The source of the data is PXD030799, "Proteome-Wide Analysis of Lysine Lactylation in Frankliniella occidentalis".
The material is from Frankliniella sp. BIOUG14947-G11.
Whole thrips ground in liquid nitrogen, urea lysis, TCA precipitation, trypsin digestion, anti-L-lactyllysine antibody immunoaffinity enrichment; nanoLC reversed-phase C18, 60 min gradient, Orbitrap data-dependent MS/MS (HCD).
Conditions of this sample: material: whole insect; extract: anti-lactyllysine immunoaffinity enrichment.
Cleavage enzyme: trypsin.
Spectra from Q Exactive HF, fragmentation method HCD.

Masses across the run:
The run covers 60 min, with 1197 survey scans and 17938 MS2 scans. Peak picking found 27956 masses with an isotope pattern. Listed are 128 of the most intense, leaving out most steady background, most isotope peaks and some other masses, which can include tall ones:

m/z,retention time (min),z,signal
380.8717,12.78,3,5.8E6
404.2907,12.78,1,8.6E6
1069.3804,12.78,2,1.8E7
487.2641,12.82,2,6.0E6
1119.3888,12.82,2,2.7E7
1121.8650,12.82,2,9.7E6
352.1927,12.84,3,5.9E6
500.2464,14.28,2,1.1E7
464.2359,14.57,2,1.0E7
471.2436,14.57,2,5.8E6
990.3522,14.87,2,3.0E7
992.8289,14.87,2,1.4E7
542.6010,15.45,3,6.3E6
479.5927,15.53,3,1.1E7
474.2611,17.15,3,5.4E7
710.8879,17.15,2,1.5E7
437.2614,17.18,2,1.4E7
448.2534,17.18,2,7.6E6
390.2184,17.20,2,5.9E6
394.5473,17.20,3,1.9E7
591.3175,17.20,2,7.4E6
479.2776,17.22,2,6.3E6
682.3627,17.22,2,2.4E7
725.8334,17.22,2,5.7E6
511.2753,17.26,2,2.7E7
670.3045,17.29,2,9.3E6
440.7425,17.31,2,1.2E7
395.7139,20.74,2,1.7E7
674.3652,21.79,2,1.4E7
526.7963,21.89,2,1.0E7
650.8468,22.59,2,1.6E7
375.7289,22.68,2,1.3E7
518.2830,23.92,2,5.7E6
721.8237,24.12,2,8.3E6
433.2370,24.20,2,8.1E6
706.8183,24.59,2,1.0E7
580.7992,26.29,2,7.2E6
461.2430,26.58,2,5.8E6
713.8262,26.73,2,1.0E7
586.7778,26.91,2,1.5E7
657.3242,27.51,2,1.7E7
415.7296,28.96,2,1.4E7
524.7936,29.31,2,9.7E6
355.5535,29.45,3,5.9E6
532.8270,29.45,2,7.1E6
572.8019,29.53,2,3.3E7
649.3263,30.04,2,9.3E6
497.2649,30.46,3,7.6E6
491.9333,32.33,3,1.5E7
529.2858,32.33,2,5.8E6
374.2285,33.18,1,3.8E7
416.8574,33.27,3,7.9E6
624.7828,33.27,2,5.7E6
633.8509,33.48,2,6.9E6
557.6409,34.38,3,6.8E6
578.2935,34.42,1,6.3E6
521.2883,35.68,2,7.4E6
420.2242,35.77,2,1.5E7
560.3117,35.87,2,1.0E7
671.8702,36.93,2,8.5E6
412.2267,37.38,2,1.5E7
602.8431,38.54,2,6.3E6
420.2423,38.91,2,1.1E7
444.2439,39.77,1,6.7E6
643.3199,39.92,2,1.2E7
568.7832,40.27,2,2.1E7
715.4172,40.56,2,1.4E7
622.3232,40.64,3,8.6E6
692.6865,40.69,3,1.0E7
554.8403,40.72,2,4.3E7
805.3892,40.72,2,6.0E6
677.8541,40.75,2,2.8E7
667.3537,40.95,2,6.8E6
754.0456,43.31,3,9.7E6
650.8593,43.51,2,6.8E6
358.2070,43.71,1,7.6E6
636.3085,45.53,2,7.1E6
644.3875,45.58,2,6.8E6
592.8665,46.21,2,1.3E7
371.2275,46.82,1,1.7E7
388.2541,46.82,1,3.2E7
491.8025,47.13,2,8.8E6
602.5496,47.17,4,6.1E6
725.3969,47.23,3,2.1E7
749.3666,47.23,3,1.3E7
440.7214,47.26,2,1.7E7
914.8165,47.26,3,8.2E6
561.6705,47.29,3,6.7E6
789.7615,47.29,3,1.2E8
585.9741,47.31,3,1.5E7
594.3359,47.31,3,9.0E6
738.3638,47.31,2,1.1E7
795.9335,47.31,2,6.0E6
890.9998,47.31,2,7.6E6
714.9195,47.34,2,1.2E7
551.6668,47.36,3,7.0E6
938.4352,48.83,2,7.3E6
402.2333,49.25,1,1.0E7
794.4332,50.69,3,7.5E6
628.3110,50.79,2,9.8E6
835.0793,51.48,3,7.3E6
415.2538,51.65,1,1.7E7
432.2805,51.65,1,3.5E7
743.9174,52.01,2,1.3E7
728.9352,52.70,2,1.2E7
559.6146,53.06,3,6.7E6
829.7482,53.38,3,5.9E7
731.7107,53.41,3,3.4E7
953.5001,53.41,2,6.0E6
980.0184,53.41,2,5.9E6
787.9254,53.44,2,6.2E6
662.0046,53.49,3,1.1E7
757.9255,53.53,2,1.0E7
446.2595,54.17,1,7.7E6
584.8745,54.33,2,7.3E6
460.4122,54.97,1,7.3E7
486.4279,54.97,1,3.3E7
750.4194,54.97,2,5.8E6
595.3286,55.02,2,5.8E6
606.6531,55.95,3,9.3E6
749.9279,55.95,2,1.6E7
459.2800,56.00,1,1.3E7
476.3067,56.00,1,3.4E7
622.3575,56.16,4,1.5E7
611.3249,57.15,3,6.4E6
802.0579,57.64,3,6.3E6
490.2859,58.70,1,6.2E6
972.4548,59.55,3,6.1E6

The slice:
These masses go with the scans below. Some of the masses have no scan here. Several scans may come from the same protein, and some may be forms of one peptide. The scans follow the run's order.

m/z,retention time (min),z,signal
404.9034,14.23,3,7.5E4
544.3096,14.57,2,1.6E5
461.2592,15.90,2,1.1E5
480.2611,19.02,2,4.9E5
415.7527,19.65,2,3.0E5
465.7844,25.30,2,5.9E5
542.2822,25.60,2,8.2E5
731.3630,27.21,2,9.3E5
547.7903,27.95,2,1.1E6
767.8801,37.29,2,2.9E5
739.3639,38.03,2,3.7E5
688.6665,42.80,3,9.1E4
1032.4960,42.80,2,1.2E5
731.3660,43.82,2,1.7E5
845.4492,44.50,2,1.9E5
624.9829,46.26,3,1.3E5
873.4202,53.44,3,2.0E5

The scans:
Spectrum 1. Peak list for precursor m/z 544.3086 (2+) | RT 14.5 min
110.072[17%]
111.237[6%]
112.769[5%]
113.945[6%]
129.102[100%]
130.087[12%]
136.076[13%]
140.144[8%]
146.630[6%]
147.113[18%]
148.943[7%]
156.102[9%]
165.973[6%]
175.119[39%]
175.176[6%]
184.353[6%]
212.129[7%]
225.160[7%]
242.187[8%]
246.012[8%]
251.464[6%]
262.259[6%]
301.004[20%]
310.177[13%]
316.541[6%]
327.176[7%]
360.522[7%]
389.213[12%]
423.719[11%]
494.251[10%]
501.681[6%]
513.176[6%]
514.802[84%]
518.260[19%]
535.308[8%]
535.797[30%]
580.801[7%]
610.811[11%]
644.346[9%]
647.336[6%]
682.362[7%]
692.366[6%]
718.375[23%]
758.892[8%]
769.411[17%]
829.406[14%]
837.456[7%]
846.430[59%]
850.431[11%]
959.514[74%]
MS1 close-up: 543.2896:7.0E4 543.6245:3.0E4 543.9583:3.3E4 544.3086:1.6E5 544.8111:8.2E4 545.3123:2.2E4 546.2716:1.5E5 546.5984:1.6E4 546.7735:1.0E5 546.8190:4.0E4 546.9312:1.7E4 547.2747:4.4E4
Rank 1: KLQK[Lactyl]EVDR
Conf.: 0.90
Could also be: -
Source protein: Tropomyosin-1 (LOC113209557, A0A6J1SWT5, Frankliniella occidentalis)
Explained peaks: y1 (175.119), y3 (389.213), y4 (518.260), y5 (718.375), y6 (846.430), y6++ (423.719), y7 (959.514), b2 (242.187), y6-NH3 (829.406), b2-NH3 (225.160), parent-H2O++ (535.308), parent-NH3++ (535.797)

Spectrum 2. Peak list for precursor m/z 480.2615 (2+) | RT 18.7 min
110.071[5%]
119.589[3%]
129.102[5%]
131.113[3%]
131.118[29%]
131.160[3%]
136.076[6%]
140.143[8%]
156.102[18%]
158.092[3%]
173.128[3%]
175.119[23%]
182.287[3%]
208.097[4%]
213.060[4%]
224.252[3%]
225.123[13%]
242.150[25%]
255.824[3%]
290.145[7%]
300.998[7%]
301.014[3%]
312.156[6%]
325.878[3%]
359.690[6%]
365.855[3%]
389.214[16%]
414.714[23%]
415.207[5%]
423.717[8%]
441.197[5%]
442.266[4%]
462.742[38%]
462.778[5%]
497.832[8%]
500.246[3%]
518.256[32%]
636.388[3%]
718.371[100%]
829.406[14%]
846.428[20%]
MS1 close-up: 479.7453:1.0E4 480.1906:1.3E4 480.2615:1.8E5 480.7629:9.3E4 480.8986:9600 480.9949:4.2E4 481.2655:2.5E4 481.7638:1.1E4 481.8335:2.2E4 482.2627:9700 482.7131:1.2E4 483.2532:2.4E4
Compared with scan 1, the neutral mass is about 128.09 Da lighter. The peaks in common include scan 1's y1, y3, y4, y5, y6 and y6++.
Rank 1: LQK[Lactyl]EVDR
Conf.: 0.90
Could also be: -
Source protein: Tropomyosin-1 (LOC113209557, A0A6J1SWT5, Frankliniella occidentalis)
Explained peaks: y1 (175.119), y2 (290.145), y3 (389.214), y4 (518.256), y5 (718.371), y5++ (359.690), y6 (846.428), y6++ (423.717), b2 (242.150), b3 (442.266), y1-NH3 (158.092), y4-H2O (500.246), y6-NH3 (829.406), y6-H2O++ (414.714), y6-NH3++ (415.207), b2-NH3 (225.123)

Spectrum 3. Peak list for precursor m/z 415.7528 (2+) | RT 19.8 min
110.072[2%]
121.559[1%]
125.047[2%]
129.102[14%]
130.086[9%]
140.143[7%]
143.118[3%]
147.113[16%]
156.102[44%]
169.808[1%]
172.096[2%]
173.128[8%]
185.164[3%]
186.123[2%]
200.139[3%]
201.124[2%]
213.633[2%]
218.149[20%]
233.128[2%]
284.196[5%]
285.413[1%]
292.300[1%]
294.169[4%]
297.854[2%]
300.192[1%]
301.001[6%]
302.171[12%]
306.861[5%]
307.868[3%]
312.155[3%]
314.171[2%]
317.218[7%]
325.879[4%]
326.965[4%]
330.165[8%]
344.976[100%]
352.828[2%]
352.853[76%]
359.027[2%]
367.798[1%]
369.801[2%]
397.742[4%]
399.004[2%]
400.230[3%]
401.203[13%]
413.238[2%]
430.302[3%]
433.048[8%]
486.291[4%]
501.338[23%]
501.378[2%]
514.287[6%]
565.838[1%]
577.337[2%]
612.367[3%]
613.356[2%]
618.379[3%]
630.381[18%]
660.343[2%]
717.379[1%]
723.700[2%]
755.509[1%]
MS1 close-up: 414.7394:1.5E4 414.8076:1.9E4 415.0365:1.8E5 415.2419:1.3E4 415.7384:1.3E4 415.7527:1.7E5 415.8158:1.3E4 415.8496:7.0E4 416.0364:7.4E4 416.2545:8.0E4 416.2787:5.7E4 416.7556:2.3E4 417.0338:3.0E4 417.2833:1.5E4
Rank 1: K[Lactyl]EALVAK
Conf.: 0.90
Could also be: -
Source protein: Cuticle protein (KUF71_015210, A0AAE1HSX0, Frankliniella fusca)
Explained peaks: y1 (147.113), y2 (218.149), y3 (317.218), y4 (430.302), y5 (501.338), y6 (630.381), b2 (330.165), b3 (401.203), b4 (514.287), b5 (613.356), y1-H2O (129.102), y1-NH3 (130.086), y2-H2O (200.139), y2-NH3 (201.124), y3-NH3 (300.192), y6-H2O (612.367), b2-H2O (312.155), a1 (173.128), a2 (302.171), a4 (486.291), int(ALV) (284.196), int(EAL) (314.171), int(EALV) (413.238)

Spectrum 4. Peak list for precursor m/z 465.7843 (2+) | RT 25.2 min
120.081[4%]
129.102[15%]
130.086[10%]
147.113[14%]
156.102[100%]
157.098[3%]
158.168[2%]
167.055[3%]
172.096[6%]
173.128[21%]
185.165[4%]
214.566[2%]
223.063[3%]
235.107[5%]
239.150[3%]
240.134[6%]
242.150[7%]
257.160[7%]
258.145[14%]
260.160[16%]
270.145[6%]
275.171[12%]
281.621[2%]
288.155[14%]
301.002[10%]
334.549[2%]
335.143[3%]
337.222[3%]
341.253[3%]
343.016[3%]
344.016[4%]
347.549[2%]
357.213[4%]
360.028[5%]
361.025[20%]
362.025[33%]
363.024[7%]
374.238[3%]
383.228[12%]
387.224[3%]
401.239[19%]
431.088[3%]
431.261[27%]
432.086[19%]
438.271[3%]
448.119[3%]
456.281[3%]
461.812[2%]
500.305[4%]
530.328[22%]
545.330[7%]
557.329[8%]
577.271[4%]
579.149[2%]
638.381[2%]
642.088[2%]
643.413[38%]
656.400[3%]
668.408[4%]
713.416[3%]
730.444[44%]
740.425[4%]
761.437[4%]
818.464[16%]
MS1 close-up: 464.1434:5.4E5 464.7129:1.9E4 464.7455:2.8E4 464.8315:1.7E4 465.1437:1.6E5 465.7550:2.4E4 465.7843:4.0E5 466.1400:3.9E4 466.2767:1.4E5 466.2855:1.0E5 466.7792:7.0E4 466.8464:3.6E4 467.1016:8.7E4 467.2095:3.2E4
Rank 1: K[Lactyl]SLVGVQK
Conf.: 0.90
Could also be: -
Source protein: Cofilin/actin-depolymerizing factor homolog (LOC113216673, A0A9C6TP80, Frankliniella occidentalis)
Explained peaks: y1 (147.113), y2 (275.171), y3 (374.238), y4 (431.261), y5 (530.328), y6 (643.413), y7 (730.444), b2 (288.155), b3 (401.239), b4 (500.305), b5 (557.329), b6 (656.400), y1-H2O (129.102), y1-NH3 (130.086), y2-H2O (257.160), y2-NH3 (258.145), y3-NH3 (357.213), y7-NH3 (713.416), b2-H2O (270.145), b3-H2O (383.228), b6-H2O (638.381), a1 (173.128), a2 (260.160), int(VG) (157.098)

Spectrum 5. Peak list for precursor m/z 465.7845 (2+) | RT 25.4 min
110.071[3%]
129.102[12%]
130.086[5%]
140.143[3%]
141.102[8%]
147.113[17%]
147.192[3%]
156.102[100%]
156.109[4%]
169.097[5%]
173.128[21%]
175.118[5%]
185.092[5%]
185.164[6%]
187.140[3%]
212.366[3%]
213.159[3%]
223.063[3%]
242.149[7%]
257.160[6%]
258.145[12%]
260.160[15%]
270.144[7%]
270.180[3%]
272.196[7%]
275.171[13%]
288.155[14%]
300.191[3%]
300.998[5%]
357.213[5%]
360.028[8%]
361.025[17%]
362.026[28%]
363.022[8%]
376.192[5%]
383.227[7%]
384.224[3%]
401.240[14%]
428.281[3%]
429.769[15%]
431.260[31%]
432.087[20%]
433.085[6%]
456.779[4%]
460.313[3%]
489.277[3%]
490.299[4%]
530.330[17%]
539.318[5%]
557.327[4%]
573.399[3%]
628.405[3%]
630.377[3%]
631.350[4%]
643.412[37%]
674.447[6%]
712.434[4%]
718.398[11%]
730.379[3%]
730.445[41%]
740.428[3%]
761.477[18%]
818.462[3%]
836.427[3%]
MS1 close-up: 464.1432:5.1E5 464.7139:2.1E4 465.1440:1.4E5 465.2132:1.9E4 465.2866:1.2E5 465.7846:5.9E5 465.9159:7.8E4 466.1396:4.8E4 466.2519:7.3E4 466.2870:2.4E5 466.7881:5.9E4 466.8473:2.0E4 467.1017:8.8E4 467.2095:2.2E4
Same precursor as scan 4 and at about the same time. The peaks in common include that scan's b3, b5, y1, y2, y4, y5, y6 and y7.
Rank 1: K[Lactyl]SLVGVQK
Conf.: 0.75
Could also be: -
Source protein: Cofilin/actin-depolymerizing factor homolog (LOC113216673, A0A9C6TP80, Frankliniella occidentalis), if the peptide is right
Explained peaks: y1 (147.113), y2 (275.171), y4 (431.260), y5 (530.330), y6 (643.412), y7 (730.445), b2 (288.155), b3 (401.240), b5 (557.327), y1-H2O (129.102), y1-NH3 (130.086), y2-H2O (257.160), y2-NH3 (258.145), y3-NH3 (357.213), y7-H2O (712.434), b2-H2O (270.144), b3-H2O (383.227), b5-H2O (539.318), a1 (173.128), a2 (260.160), parent-H2O++ (456.779), int(LV-CO) (185.164), int(LV) (213.159), int(LVG) (270.180), int(SLV) (300.191), int(VGVQ) (384.224)

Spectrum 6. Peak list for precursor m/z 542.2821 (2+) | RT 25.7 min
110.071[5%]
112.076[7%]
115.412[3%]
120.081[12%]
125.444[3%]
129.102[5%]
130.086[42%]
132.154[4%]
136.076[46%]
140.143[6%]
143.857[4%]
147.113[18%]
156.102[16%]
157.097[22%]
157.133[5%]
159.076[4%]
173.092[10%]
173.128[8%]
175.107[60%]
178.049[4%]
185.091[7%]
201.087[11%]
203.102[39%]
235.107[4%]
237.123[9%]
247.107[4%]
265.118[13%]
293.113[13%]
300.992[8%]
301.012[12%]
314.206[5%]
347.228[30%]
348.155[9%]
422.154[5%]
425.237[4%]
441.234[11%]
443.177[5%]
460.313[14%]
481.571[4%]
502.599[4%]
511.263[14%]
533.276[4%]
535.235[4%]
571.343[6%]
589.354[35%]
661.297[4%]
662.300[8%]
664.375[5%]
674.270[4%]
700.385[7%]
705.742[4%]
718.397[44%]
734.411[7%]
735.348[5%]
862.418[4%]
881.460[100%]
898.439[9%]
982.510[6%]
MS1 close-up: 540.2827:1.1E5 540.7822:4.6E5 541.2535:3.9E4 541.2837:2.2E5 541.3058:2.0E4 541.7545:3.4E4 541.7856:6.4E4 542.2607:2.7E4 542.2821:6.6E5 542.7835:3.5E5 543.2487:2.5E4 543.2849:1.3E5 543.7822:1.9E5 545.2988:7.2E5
Rank 1: TTYEEIK[Lactyl]K
Conf.: 0.90
Could also be: -
Source protein: Cofilin/actin-depolymerizing factor homolog (LOC113216673, A0A9C6TP80, Frankliniella occidentalis)
Explained peaks: y1 (147.113), y2 (347.228), y3 (460.313), y4 (589.354), y5 (718.397), y6 (881.460), y6++ (441.234), y7 (982.510), b2 (203.102), y1-H2O (129.102), y1-NH3 (130.086), y4-H2O (571.343), y5-H2O (700.385), b2-H2O (185.091), b3-H2O (348.155), a2 (175.107), parent-H2O++ (533.276), int(TY-CO) (237.123), int(TY-H2O) (247.107), int(TY) (265.118), int(YE) (293.113), int(IK[Lactyl]) (314.206), int(YEE) (422.154), immonium Y (136.076)

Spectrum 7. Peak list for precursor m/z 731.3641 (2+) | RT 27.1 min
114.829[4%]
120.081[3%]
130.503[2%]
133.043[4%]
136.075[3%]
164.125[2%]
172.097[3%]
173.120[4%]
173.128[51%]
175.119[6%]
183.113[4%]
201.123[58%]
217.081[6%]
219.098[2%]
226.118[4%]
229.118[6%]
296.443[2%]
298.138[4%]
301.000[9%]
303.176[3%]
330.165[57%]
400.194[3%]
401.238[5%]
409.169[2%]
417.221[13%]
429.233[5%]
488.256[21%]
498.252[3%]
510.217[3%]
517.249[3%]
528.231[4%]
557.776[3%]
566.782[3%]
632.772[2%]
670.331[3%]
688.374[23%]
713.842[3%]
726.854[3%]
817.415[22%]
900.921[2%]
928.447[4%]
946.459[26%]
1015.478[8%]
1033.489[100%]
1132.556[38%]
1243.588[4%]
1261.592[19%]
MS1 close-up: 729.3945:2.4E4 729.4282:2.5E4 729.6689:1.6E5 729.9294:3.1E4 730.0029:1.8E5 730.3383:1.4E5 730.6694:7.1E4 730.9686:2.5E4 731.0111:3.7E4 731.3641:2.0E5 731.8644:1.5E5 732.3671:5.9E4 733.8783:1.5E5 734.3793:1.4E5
Rank 1: SLEVSEEK[Lactyl]ANQR
Conf.: 0.90
Could also be: -
Source protein: Tropomyosin-1 (LOC113209557, A0A6J1SWT5, Frankliniella occidentalis)
Explained peaks: y1 (175.119), y2 (303.176), y3 (417.221), y4 (488.256), y5 (688.374), y6 (817.415), y7 (946.459), y8 (1033.489), y8++ (517.249), y9 (1132.556), y9++ (566.782), y10 (1261.592), b2 (201.123), b3 (330.165), b4 (429.233), y3-NH3 (400.194), y7-H2O (928.447), y8-H2O (1015.478), y9-H2O++ (557.776), y10-H2O (1243.588), b2-H2O (183.113), b5-H2O (498.252), a2 (173.128), a4 (401.238), int(SE) (217.081), int(EV) (229.118)

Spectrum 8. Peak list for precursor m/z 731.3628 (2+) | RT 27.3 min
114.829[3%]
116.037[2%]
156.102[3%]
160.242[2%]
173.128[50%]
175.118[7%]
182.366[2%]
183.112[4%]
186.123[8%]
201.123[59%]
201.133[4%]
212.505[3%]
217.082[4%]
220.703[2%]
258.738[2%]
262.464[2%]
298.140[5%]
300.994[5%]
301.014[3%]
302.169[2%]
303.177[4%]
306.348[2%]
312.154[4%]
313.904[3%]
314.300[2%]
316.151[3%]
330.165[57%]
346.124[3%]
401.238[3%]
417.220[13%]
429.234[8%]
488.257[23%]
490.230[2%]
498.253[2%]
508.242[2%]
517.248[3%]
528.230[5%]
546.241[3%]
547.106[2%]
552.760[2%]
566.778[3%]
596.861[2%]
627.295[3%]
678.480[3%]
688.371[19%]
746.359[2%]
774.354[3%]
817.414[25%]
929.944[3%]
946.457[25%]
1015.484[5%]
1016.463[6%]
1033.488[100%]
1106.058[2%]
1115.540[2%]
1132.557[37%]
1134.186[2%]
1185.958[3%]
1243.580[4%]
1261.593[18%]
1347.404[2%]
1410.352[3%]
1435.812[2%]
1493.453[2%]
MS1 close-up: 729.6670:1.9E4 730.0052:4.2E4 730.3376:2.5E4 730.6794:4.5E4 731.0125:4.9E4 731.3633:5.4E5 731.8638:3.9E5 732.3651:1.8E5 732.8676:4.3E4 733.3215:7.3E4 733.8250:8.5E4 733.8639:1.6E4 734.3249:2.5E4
Same precursor as scan 7 and at about the same time. The peaks in common include that scan's y5, y6, y7, y8, y8++, y9, y9++ and y10.
Rank 1: SLEVSEEK[Lactyl]ANQR
Conf.: 0.90
Could also be: -
Source protein: Tropomyosin-1 (LOC113209557, A0A6J1SWT5, Frankliniella occidentalis)
Explained peaks: y1 (175.118), y2 (303.177), y3 (417.220), y4 (488.257), y5 (688.371), y6 (817.414), y7 (946.457), y8 (1033.488), y8++ (517.248), y9 (1132.557), y9++ (566.778), y10 (1261.593), b2 (201.123), b3 (330.165), b4 (429.234), b7 (774.354), y8-H2O (1015.484), y8-NH3 (1016.463), y8-H2O++ (508.242), y9-NH3 (1115.540), y10-H2O (1243.580), b2-H2O (183.112), b3-H2O (312.154), b5-H2O (498.253), b6-H2O (627.295), a2 (173.128), a3 (302.169), a4 (401.238), a7 (746.359), int(SE) (217.082), int(EVS-H2O) (298.140), int(EVS) (316.151), int(SEE) (346.124), int(SEEK[Lactyl]) (546.241)

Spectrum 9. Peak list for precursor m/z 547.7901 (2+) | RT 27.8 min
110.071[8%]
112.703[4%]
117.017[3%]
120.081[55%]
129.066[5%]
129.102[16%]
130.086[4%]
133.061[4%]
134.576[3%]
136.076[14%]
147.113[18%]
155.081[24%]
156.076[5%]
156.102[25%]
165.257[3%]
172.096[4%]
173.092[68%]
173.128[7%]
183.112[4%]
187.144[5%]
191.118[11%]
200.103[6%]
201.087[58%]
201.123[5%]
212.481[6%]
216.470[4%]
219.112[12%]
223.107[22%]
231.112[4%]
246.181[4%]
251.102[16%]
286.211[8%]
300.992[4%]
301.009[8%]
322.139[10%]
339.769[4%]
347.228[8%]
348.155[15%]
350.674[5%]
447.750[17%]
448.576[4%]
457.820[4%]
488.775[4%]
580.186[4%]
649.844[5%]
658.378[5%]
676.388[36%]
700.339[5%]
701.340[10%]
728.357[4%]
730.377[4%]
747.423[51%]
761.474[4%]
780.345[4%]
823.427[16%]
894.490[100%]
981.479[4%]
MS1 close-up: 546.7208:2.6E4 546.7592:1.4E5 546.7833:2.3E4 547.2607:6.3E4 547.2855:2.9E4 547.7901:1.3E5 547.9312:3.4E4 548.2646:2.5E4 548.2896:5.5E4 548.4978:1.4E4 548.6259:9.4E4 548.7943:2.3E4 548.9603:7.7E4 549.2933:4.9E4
Rank 1: AEFAEK[Lactyl]TVK
Conf.: 0.90
Could also be: -
Source protein: Tropomyosin-1 (LOC113209557, A0A6J1SWT5, Frankliniella occidentalis)
Explained peaks: y1 (147.113), y2 (246.181), y3 (347.228), y5 (676.388), y6 (747.423), y7 (894.490), y7++ (447.750), b2 (201.087), b3 (348.155), y1-H2O (129.102), y1-NH3 (130.086), y5-H2O (658.378), a2 (173.092), int(TV-CO) (173.128), int(TV-H2O) (183.112), int(FA-CO) (191.118), int(TV) (201.123), int(FA) (219.112), immonium F (120.081)

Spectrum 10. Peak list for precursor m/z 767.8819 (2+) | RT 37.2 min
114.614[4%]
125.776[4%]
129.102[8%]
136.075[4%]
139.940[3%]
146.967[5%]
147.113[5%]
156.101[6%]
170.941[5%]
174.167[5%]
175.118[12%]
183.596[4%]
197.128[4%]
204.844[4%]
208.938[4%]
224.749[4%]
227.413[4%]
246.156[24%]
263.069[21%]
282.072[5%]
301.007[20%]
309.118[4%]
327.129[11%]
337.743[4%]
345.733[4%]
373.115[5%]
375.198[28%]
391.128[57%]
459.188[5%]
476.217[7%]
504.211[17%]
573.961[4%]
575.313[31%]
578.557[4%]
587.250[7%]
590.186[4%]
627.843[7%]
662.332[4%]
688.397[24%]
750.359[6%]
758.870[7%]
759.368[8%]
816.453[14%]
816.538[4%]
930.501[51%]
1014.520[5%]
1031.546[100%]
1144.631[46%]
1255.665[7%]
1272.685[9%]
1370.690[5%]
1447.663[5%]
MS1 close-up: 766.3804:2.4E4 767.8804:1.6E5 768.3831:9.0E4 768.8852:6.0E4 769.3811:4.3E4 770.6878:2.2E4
Rank 1: M[Oxidation]DQLTNQLK[Lactyl]EAR
Conf.: 0.90
Could also be: -
Source protein: Tropomyosin-1 (LOC113209557, A0A6J1SWT5, Frankliniella occidentalis)
Explained peaks: y1 (175.118), y2 (246.156), y3 (375.198), y4 (575.313), y5 (688.397), y6 (816.453), y7 (930.501), y8 (1031.546), y9 (1144.631), y10 (1272.685), b2 (263.069), b3 (391.128), b4 (504.211), y8-NH3 (1014.520), y10-NH3 (1255.665), y10-H2O++ (627.843), y11-NH3 (1370.690), b3-CH4SO (327.129), b3-H2O (373.115), b5-H2O (587.250), a4 (476.217), parent-H2O++ (758.870), parent-NH3++ (759.368)

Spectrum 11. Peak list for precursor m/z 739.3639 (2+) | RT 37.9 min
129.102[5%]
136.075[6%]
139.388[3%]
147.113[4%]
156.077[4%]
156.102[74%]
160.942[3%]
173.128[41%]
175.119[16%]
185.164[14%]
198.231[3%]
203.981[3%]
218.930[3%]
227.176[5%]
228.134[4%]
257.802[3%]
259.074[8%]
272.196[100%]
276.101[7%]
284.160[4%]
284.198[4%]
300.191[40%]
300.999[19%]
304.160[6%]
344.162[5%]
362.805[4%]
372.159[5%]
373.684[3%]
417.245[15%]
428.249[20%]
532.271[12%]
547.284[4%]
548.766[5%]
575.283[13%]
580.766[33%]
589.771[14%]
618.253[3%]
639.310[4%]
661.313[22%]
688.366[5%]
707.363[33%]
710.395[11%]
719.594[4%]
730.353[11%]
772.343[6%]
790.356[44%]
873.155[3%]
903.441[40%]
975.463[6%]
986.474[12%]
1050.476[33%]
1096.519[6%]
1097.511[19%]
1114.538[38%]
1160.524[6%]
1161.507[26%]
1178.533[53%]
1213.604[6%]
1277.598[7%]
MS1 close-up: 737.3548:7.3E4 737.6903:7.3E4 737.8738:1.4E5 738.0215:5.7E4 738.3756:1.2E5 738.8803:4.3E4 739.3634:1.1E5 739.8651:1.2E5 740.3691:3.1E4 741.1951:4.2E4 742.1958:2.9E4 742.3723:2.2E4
Rank 1: K[Lactyl]VQM[Oxidation]IEEDLER
Conf.: 0.90
Could also be: -
Source protein: Tropomyosin-1 (LOC113209557, A0A6J1SWT5, Frankliniella occidentalis)
Explained peaks: y1 (175.119), y2 (304.160), y3 (417.245), y4 (532.271), y5 (661.313), y6 (790.356), y7 (903.441), y8 (1050.476), y9 (1178.533), y9++ (589.771), y10 (1277.598), y10++ (639.310), b2 (300.191), b3 (428.249), b4 (575.283), b5 (688.366), y6-H2O (772.343), y8-CH4SO (986.474), y9-CH4SO (1114.538), y9-H2O (1160.524), y9-NH3 (1161.507), y9-H2O++ (580.766), y10-CH4SO (1213.604), a1 (173.128), a2 (272.196), parent-CH4SO++ (707.363), parent-H2O++ (730.353), int(VQ) (228.134), int(QM[Oxidation]) (276.101)

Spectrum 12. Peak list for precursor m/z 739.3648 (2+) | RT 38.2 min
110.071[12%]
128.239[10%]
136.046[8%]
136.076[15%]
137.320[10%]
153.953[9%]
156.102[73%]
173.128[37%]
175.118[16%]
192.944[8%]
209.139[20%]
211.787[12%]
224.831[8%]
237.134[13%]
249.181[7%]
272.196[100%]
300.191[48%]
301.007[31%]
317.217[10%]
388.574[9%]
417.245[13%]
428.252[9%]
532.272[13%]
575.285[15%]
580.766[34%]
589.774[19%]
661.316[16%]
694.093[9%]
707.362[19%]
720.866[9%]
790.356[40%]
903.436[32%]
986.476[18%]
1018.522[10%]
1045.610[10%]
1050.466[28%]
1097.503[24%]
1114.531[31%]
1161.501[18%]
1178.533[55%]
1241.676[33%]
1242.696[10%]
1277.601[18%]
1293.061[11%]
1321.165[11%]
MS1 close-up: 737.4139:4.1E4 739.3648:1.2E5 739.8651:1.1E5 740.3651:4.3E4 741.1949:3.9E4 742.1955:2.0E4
The same precursor as scan 11 and at about the same time. The peaks in common include that scan's y4, y5, y6, y7, y8, y9, y9++ and y10.
Rank 1: K[Lactyl]VQM[Oxidation]IEEDLER
Conf.: 0.90
Could also be: -
Source protein: Tropomyosin-1 (LOC113209557, A0A6J1SWT5, Frankliniella occidentalis)
Explained peaks: y1 (175.118), y3 (417.245), y4 (532.272), y5 (661.316), y6 (790.356), y7 (903.436), y8 (1050.466), y9 (1178.533), y9++ (589.774), y10 (1277.601), b2 (300.191), b3 (428.252), b4 (575.285), y8-CH4SO (986.476), y9-CH4SO (1114.531), y9-NH3 (1161.501), y9-H2O++ (580.766), a1 (173.128), a2 (272.196), parent-CH4SO++ (707.362)

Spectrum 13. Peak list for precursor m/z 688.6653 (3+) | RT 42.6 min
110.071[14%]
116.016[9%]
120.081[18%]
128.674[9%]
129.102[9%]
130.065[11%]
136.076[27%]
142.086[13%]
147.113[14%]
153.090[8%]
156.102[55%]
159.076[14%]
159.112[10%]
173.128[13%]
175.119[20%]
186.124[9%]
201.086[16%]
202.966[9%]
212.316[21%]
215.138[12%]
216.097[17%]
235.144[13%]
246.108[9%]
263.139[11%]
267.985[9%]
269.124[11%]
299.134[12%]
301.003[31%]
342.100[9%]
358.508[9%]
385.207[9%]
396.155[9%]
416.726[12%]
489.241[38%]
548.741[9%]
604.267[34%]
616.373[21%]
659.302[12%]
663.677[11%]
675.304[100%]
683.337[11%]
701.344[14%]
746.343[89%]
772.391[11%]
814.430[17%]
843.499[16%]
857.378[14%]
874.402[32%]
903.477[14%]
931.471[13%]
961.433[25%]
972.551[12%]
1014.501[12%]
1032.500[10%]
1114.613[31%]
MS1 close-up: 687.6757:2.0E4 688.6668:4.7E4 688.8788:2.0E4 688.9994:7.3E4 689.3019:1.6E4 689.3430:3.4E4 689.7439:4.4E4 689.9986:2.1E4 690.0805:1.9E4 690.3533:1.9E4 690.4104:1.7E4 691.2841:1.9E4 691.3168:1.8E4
Rank 1: SGTATTK[Lactyl]LAEASQAADEANR
Conf.: 0.90
Could also be: -
Source protein: Tropomyosin-1 (LOC113209557, A0A6J1SWT5, Frankliniella occidentalis)
Explained peaks: y1 (175.119), y4 (489.241), y5 (604.267), y6 (675.304), y7 (746.343), y8 (874.402), y9 (961.433), b3 (246.108), b8++ (416.726), b9 (903.477), y8-NH3 (857.378), b4-H2O (299.134), b7-H2O (701.344), b8-H2O (814.430), b10-H2O (1014.501), parent++ (1032.500), int(GT) (159.076), int(AE) (201.086), int(SQ) (216.097), int(LAEA) (385.207)

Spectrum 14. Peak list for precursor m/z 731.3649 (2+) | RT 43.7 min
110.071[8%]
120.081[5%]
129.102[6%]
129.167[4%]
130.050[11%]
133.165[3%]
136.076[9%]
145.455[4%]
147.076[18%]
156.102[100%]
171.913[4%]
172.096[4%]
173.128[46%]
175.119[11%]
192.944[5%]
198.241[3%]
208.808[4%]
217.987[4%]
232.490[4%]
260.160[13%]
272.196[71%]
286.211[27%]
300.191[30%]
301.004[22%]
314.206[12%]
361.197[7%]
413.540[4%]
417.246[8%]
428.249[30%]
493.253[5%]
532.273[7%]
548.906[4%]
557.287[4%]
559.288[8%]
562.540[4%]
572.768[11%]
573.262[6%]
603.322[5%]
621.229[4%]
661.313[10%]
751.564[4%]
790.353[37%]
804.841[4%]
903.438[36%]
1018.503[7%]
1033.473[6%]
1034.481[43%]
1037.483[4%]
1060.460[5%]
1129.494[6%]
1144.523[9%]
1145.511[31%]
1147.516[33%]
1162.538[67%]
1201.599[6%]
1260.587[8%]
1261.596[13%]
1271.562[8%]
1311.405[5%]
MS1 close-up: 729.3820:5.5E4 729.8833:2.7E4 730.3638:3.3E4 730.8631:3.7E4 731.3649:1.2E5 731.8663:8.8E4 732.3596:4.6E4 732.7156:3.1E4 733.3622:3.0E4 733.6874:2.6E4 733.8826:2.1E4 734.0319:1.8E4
Compared with scan 11, this peptide measures about 16.00 Da lighter. Shared peaks include that scan's b2, b3, y1, y3, y4, y5, y6 and y7. Shifted by that mass: scan 11's b4 to 559.288, y8 to 1034.481, y9 to 1162.538, y10 to 1261.596.
Rank 1: K[Lactyl]VQMIEEDLER
Conf.: 0.90
Could also be: -
Source protein: Tropomyosin-1 (LOC113209557, A0A6J1SWT5, Frankliniella occidentalis)
Explained peaks: y1 (175.119), y3 (417.246), y4 (532.273), y5 (661.313), y6 (790.353), y7 (903.438), y8 (1034.481), y9 (1162.538), y10 (1261.596), b2 (300.191), b3 (428.249), b4 (559.288), y9-H2O (1144.523), y9-NH3 (1145.511), y9-H2O++ (572.768), y9-NH3++ (573.262), a1 (173.128), a2 (272.196)

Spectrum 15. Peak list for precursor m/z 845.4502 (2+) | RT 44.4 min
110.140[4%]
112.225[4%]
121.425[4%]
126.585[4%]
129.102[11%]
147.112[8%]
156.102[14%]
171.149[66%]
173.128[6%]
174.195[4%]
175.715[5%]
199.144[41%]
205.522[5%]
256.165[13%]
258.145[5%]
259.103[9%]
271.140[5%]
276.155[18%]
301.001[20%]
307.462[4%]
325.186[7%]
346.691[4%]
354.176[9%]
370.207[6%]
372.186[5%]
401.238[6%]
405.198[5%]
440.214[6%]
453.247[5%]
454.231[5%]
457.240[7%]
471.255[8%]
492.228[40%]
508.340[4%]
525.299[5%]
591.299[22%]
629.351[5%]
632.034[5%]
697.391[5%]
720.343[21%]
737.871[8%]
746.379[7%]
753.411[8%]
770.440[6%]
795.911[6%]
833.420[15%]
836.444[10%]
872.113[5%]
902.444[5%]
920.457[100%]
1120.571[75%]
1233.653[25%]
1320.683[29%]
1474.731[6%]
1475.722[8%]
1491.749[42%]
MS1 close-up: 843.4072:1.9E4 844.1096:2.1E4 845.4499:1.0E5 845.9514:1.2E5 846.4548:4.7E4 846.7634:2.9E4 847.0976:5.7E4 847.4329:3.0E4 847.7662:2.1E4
Rank 1: VVGNSLK[Lactyl]SLEVSEEK
Conf.: 0.90
Could also be: -
Source protein: Tropomyosin-1 (LOC113209557, A0A6J1SWT5, Frankliniella occidentalis)
Explained peaks: y1 (147.112), y2 (276.155), y3 (405.198), y4 (492.228), y5 (591.299), y6 (720.343), y7 (833.420), y8 (920.457), y9 (1120.571), y10 (1233.653), y11 (1320.683), y13 (1491.749), y13++ (746.379), y14++ (795.911), b2 (199.144), b3 (256.165), b4 (370.207), b5 (457.240), b7 (770.440), y1-H2O (129.102), y2-H2O (258.145), y8-H2O (902.444), y13-NH3 (1474.731), y13-NH3++ (737.871), b5-NH3 (440.214), b7-NH3 (753.411), a2 (171.149), parent-H2O++ (836.444), int(GNS) (259.103), int(VGN) (271.140), int(GNSL) (372.186), int(SLK[Lactyl]) (401.238), y13-NH3 isotope (1475.722)

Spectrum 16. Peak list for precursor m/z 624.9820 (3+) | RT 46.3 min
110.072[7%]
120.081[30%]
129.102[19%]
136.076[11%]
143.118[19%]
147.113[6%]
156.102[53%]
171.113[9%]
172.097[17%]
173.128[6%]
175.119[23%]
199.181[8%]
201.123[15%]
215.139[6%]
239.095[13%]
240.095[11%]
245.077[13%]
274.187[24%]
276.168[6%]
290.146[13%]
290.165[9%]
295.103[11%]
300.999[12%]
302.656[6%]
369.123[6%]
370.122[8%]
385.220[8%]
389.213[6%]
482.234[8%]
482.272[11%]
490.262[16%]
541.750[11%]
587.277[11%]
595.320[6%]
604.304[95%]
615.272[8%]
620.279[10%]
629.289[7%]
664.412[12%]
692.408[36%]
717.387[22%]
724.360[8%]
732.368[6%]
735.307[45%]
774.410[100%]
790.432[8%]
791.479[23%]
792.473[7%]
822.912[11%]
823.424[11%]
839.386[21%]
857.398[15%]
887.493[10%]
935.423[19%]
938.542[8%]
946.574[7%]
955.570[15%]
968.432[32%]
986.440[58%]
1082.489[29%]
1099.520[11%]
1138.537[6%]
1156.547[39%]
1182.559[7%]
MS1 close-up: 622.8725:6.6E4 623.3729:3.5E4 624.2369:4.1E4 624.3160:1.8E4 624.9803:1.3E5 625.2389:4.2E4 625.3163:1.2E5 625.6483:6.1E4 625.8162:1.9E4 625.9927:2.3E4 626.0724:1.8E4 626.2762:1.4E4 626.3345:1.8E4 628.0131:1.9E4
Rank 1: EVDRLEDELGINK[Lactyl]DR
Conf.: 0.90
Could also be: -
Source protein: Tropomyosin-1 (LOC113209557, A0A6J1SWT5, Frankliniella occidentalis)
Explained peaks: y1 (175.119), y2 (290.146), y3 (490.262), y4 (604.304), y4++ (302.656), y5 (717.387), y6 (774.410), y7 (887.493), y13++ (822.912), b7 (857.398), b8 (986.440), b9 (1099.520), b10 (1156.547), y4-NH3 (587.277), b4-H2O (482.234), b5-H2O (595.320), b6-H2O (724.360), b7-H2O (839.386), b8-H2O (968.432), b9-NH3 (1082.489), b9-NH3++ (541.750), b10-H2O (1138.537), a2 (201.123), int(LG-CO) (143.118), int(LG) (171.113), int(ED) (245.077), int(DRL) (385.220)

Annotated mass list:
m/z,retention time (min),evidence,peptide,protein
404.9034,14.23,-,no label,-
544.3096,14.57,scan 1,KLQK[Lactyl]EVDR,Tropomyosin-1 (A0A6J1SWT5)
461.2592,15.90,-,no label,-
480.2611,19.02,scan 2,LQK[Lactyl]EVDR,Tropomyosin-1 (A0A6J1SWT5)
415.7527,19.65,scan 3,K[Lactyl]EALVAK,Cuticle protein (A0AAE1HSX0)
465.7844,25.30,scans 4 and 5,K[Lactyl]SLVGVQK,Cofilin/actin-depolymerizing factor homolog (A0A9C6TP80)
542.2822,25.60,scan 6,TTYEEIK[Lactyl]K,Cofilin/actin-depolymerizing factor homolog (A0A9C6TP80)
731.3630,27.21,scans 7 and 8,SLEVSEEK[Lactyl]ANQR,Tropomyosin-1 (A0A6J1SWT5)
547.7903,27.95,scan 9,AEFAEK[Lactyl]TVK,Tropomyosin-1 (A0A6J1SWT5)
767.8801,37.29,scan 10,M[Oxidation]DQLTNQLK[Lactyl]EAR,Tropomyosin-1 (A0A6J1SWT5)
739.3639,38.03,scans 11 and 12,K[Lactyl]VQM[Oxidation]IEEDLER,Tropomyosin-1 (A0A6J1SWT5)
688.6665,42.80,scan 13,SGTATTK[Lactyl]LAEASQAADEANR,Tropomyosin-1 (A0A6J1SWT5)
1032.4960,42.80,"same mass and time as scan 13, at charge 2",SGTATTK[Lactyl]LAEASQAADEANR,Tropomyosin-1 (A0A6J1SWT5)
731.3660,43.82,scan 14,K[Lactyl]VQMIEEDLER,Tropomyosin-1 (A0A6J1SWT5)
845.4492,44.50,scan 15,VVGNSLK[Lactyl]SLEVSEEK,Tropomyosin-1 (A0A6J1SWT5)
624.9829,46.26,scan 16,EVDRLEDELGINK[Lactyl]DR,Tropomyosin-1 (A0A6J1SWT5)
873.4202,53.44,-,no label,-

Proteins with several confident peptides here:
- Scans 1, 2, 7, 8, 9, 10, 11, 12, 13, 14, 15 and 16: 9 peptides of Tropomyosin-1 (LOC113209557, A0A6J1SWT5, Frankliniella occidentalis). These scans cover residues 91-101, 106-125, 141-152, 199-217 and 239-266 of its 284 residues.
- Scans 4 and 6: 2 peptides of Cofilin/actin-depolymerizing factor homolog (LOC113216673, A0A9C6TP80, Frankliniella occidentalis). These scans cover residues 13-20 and 116-123 of its 148 residues. Scan 5 may belong here too.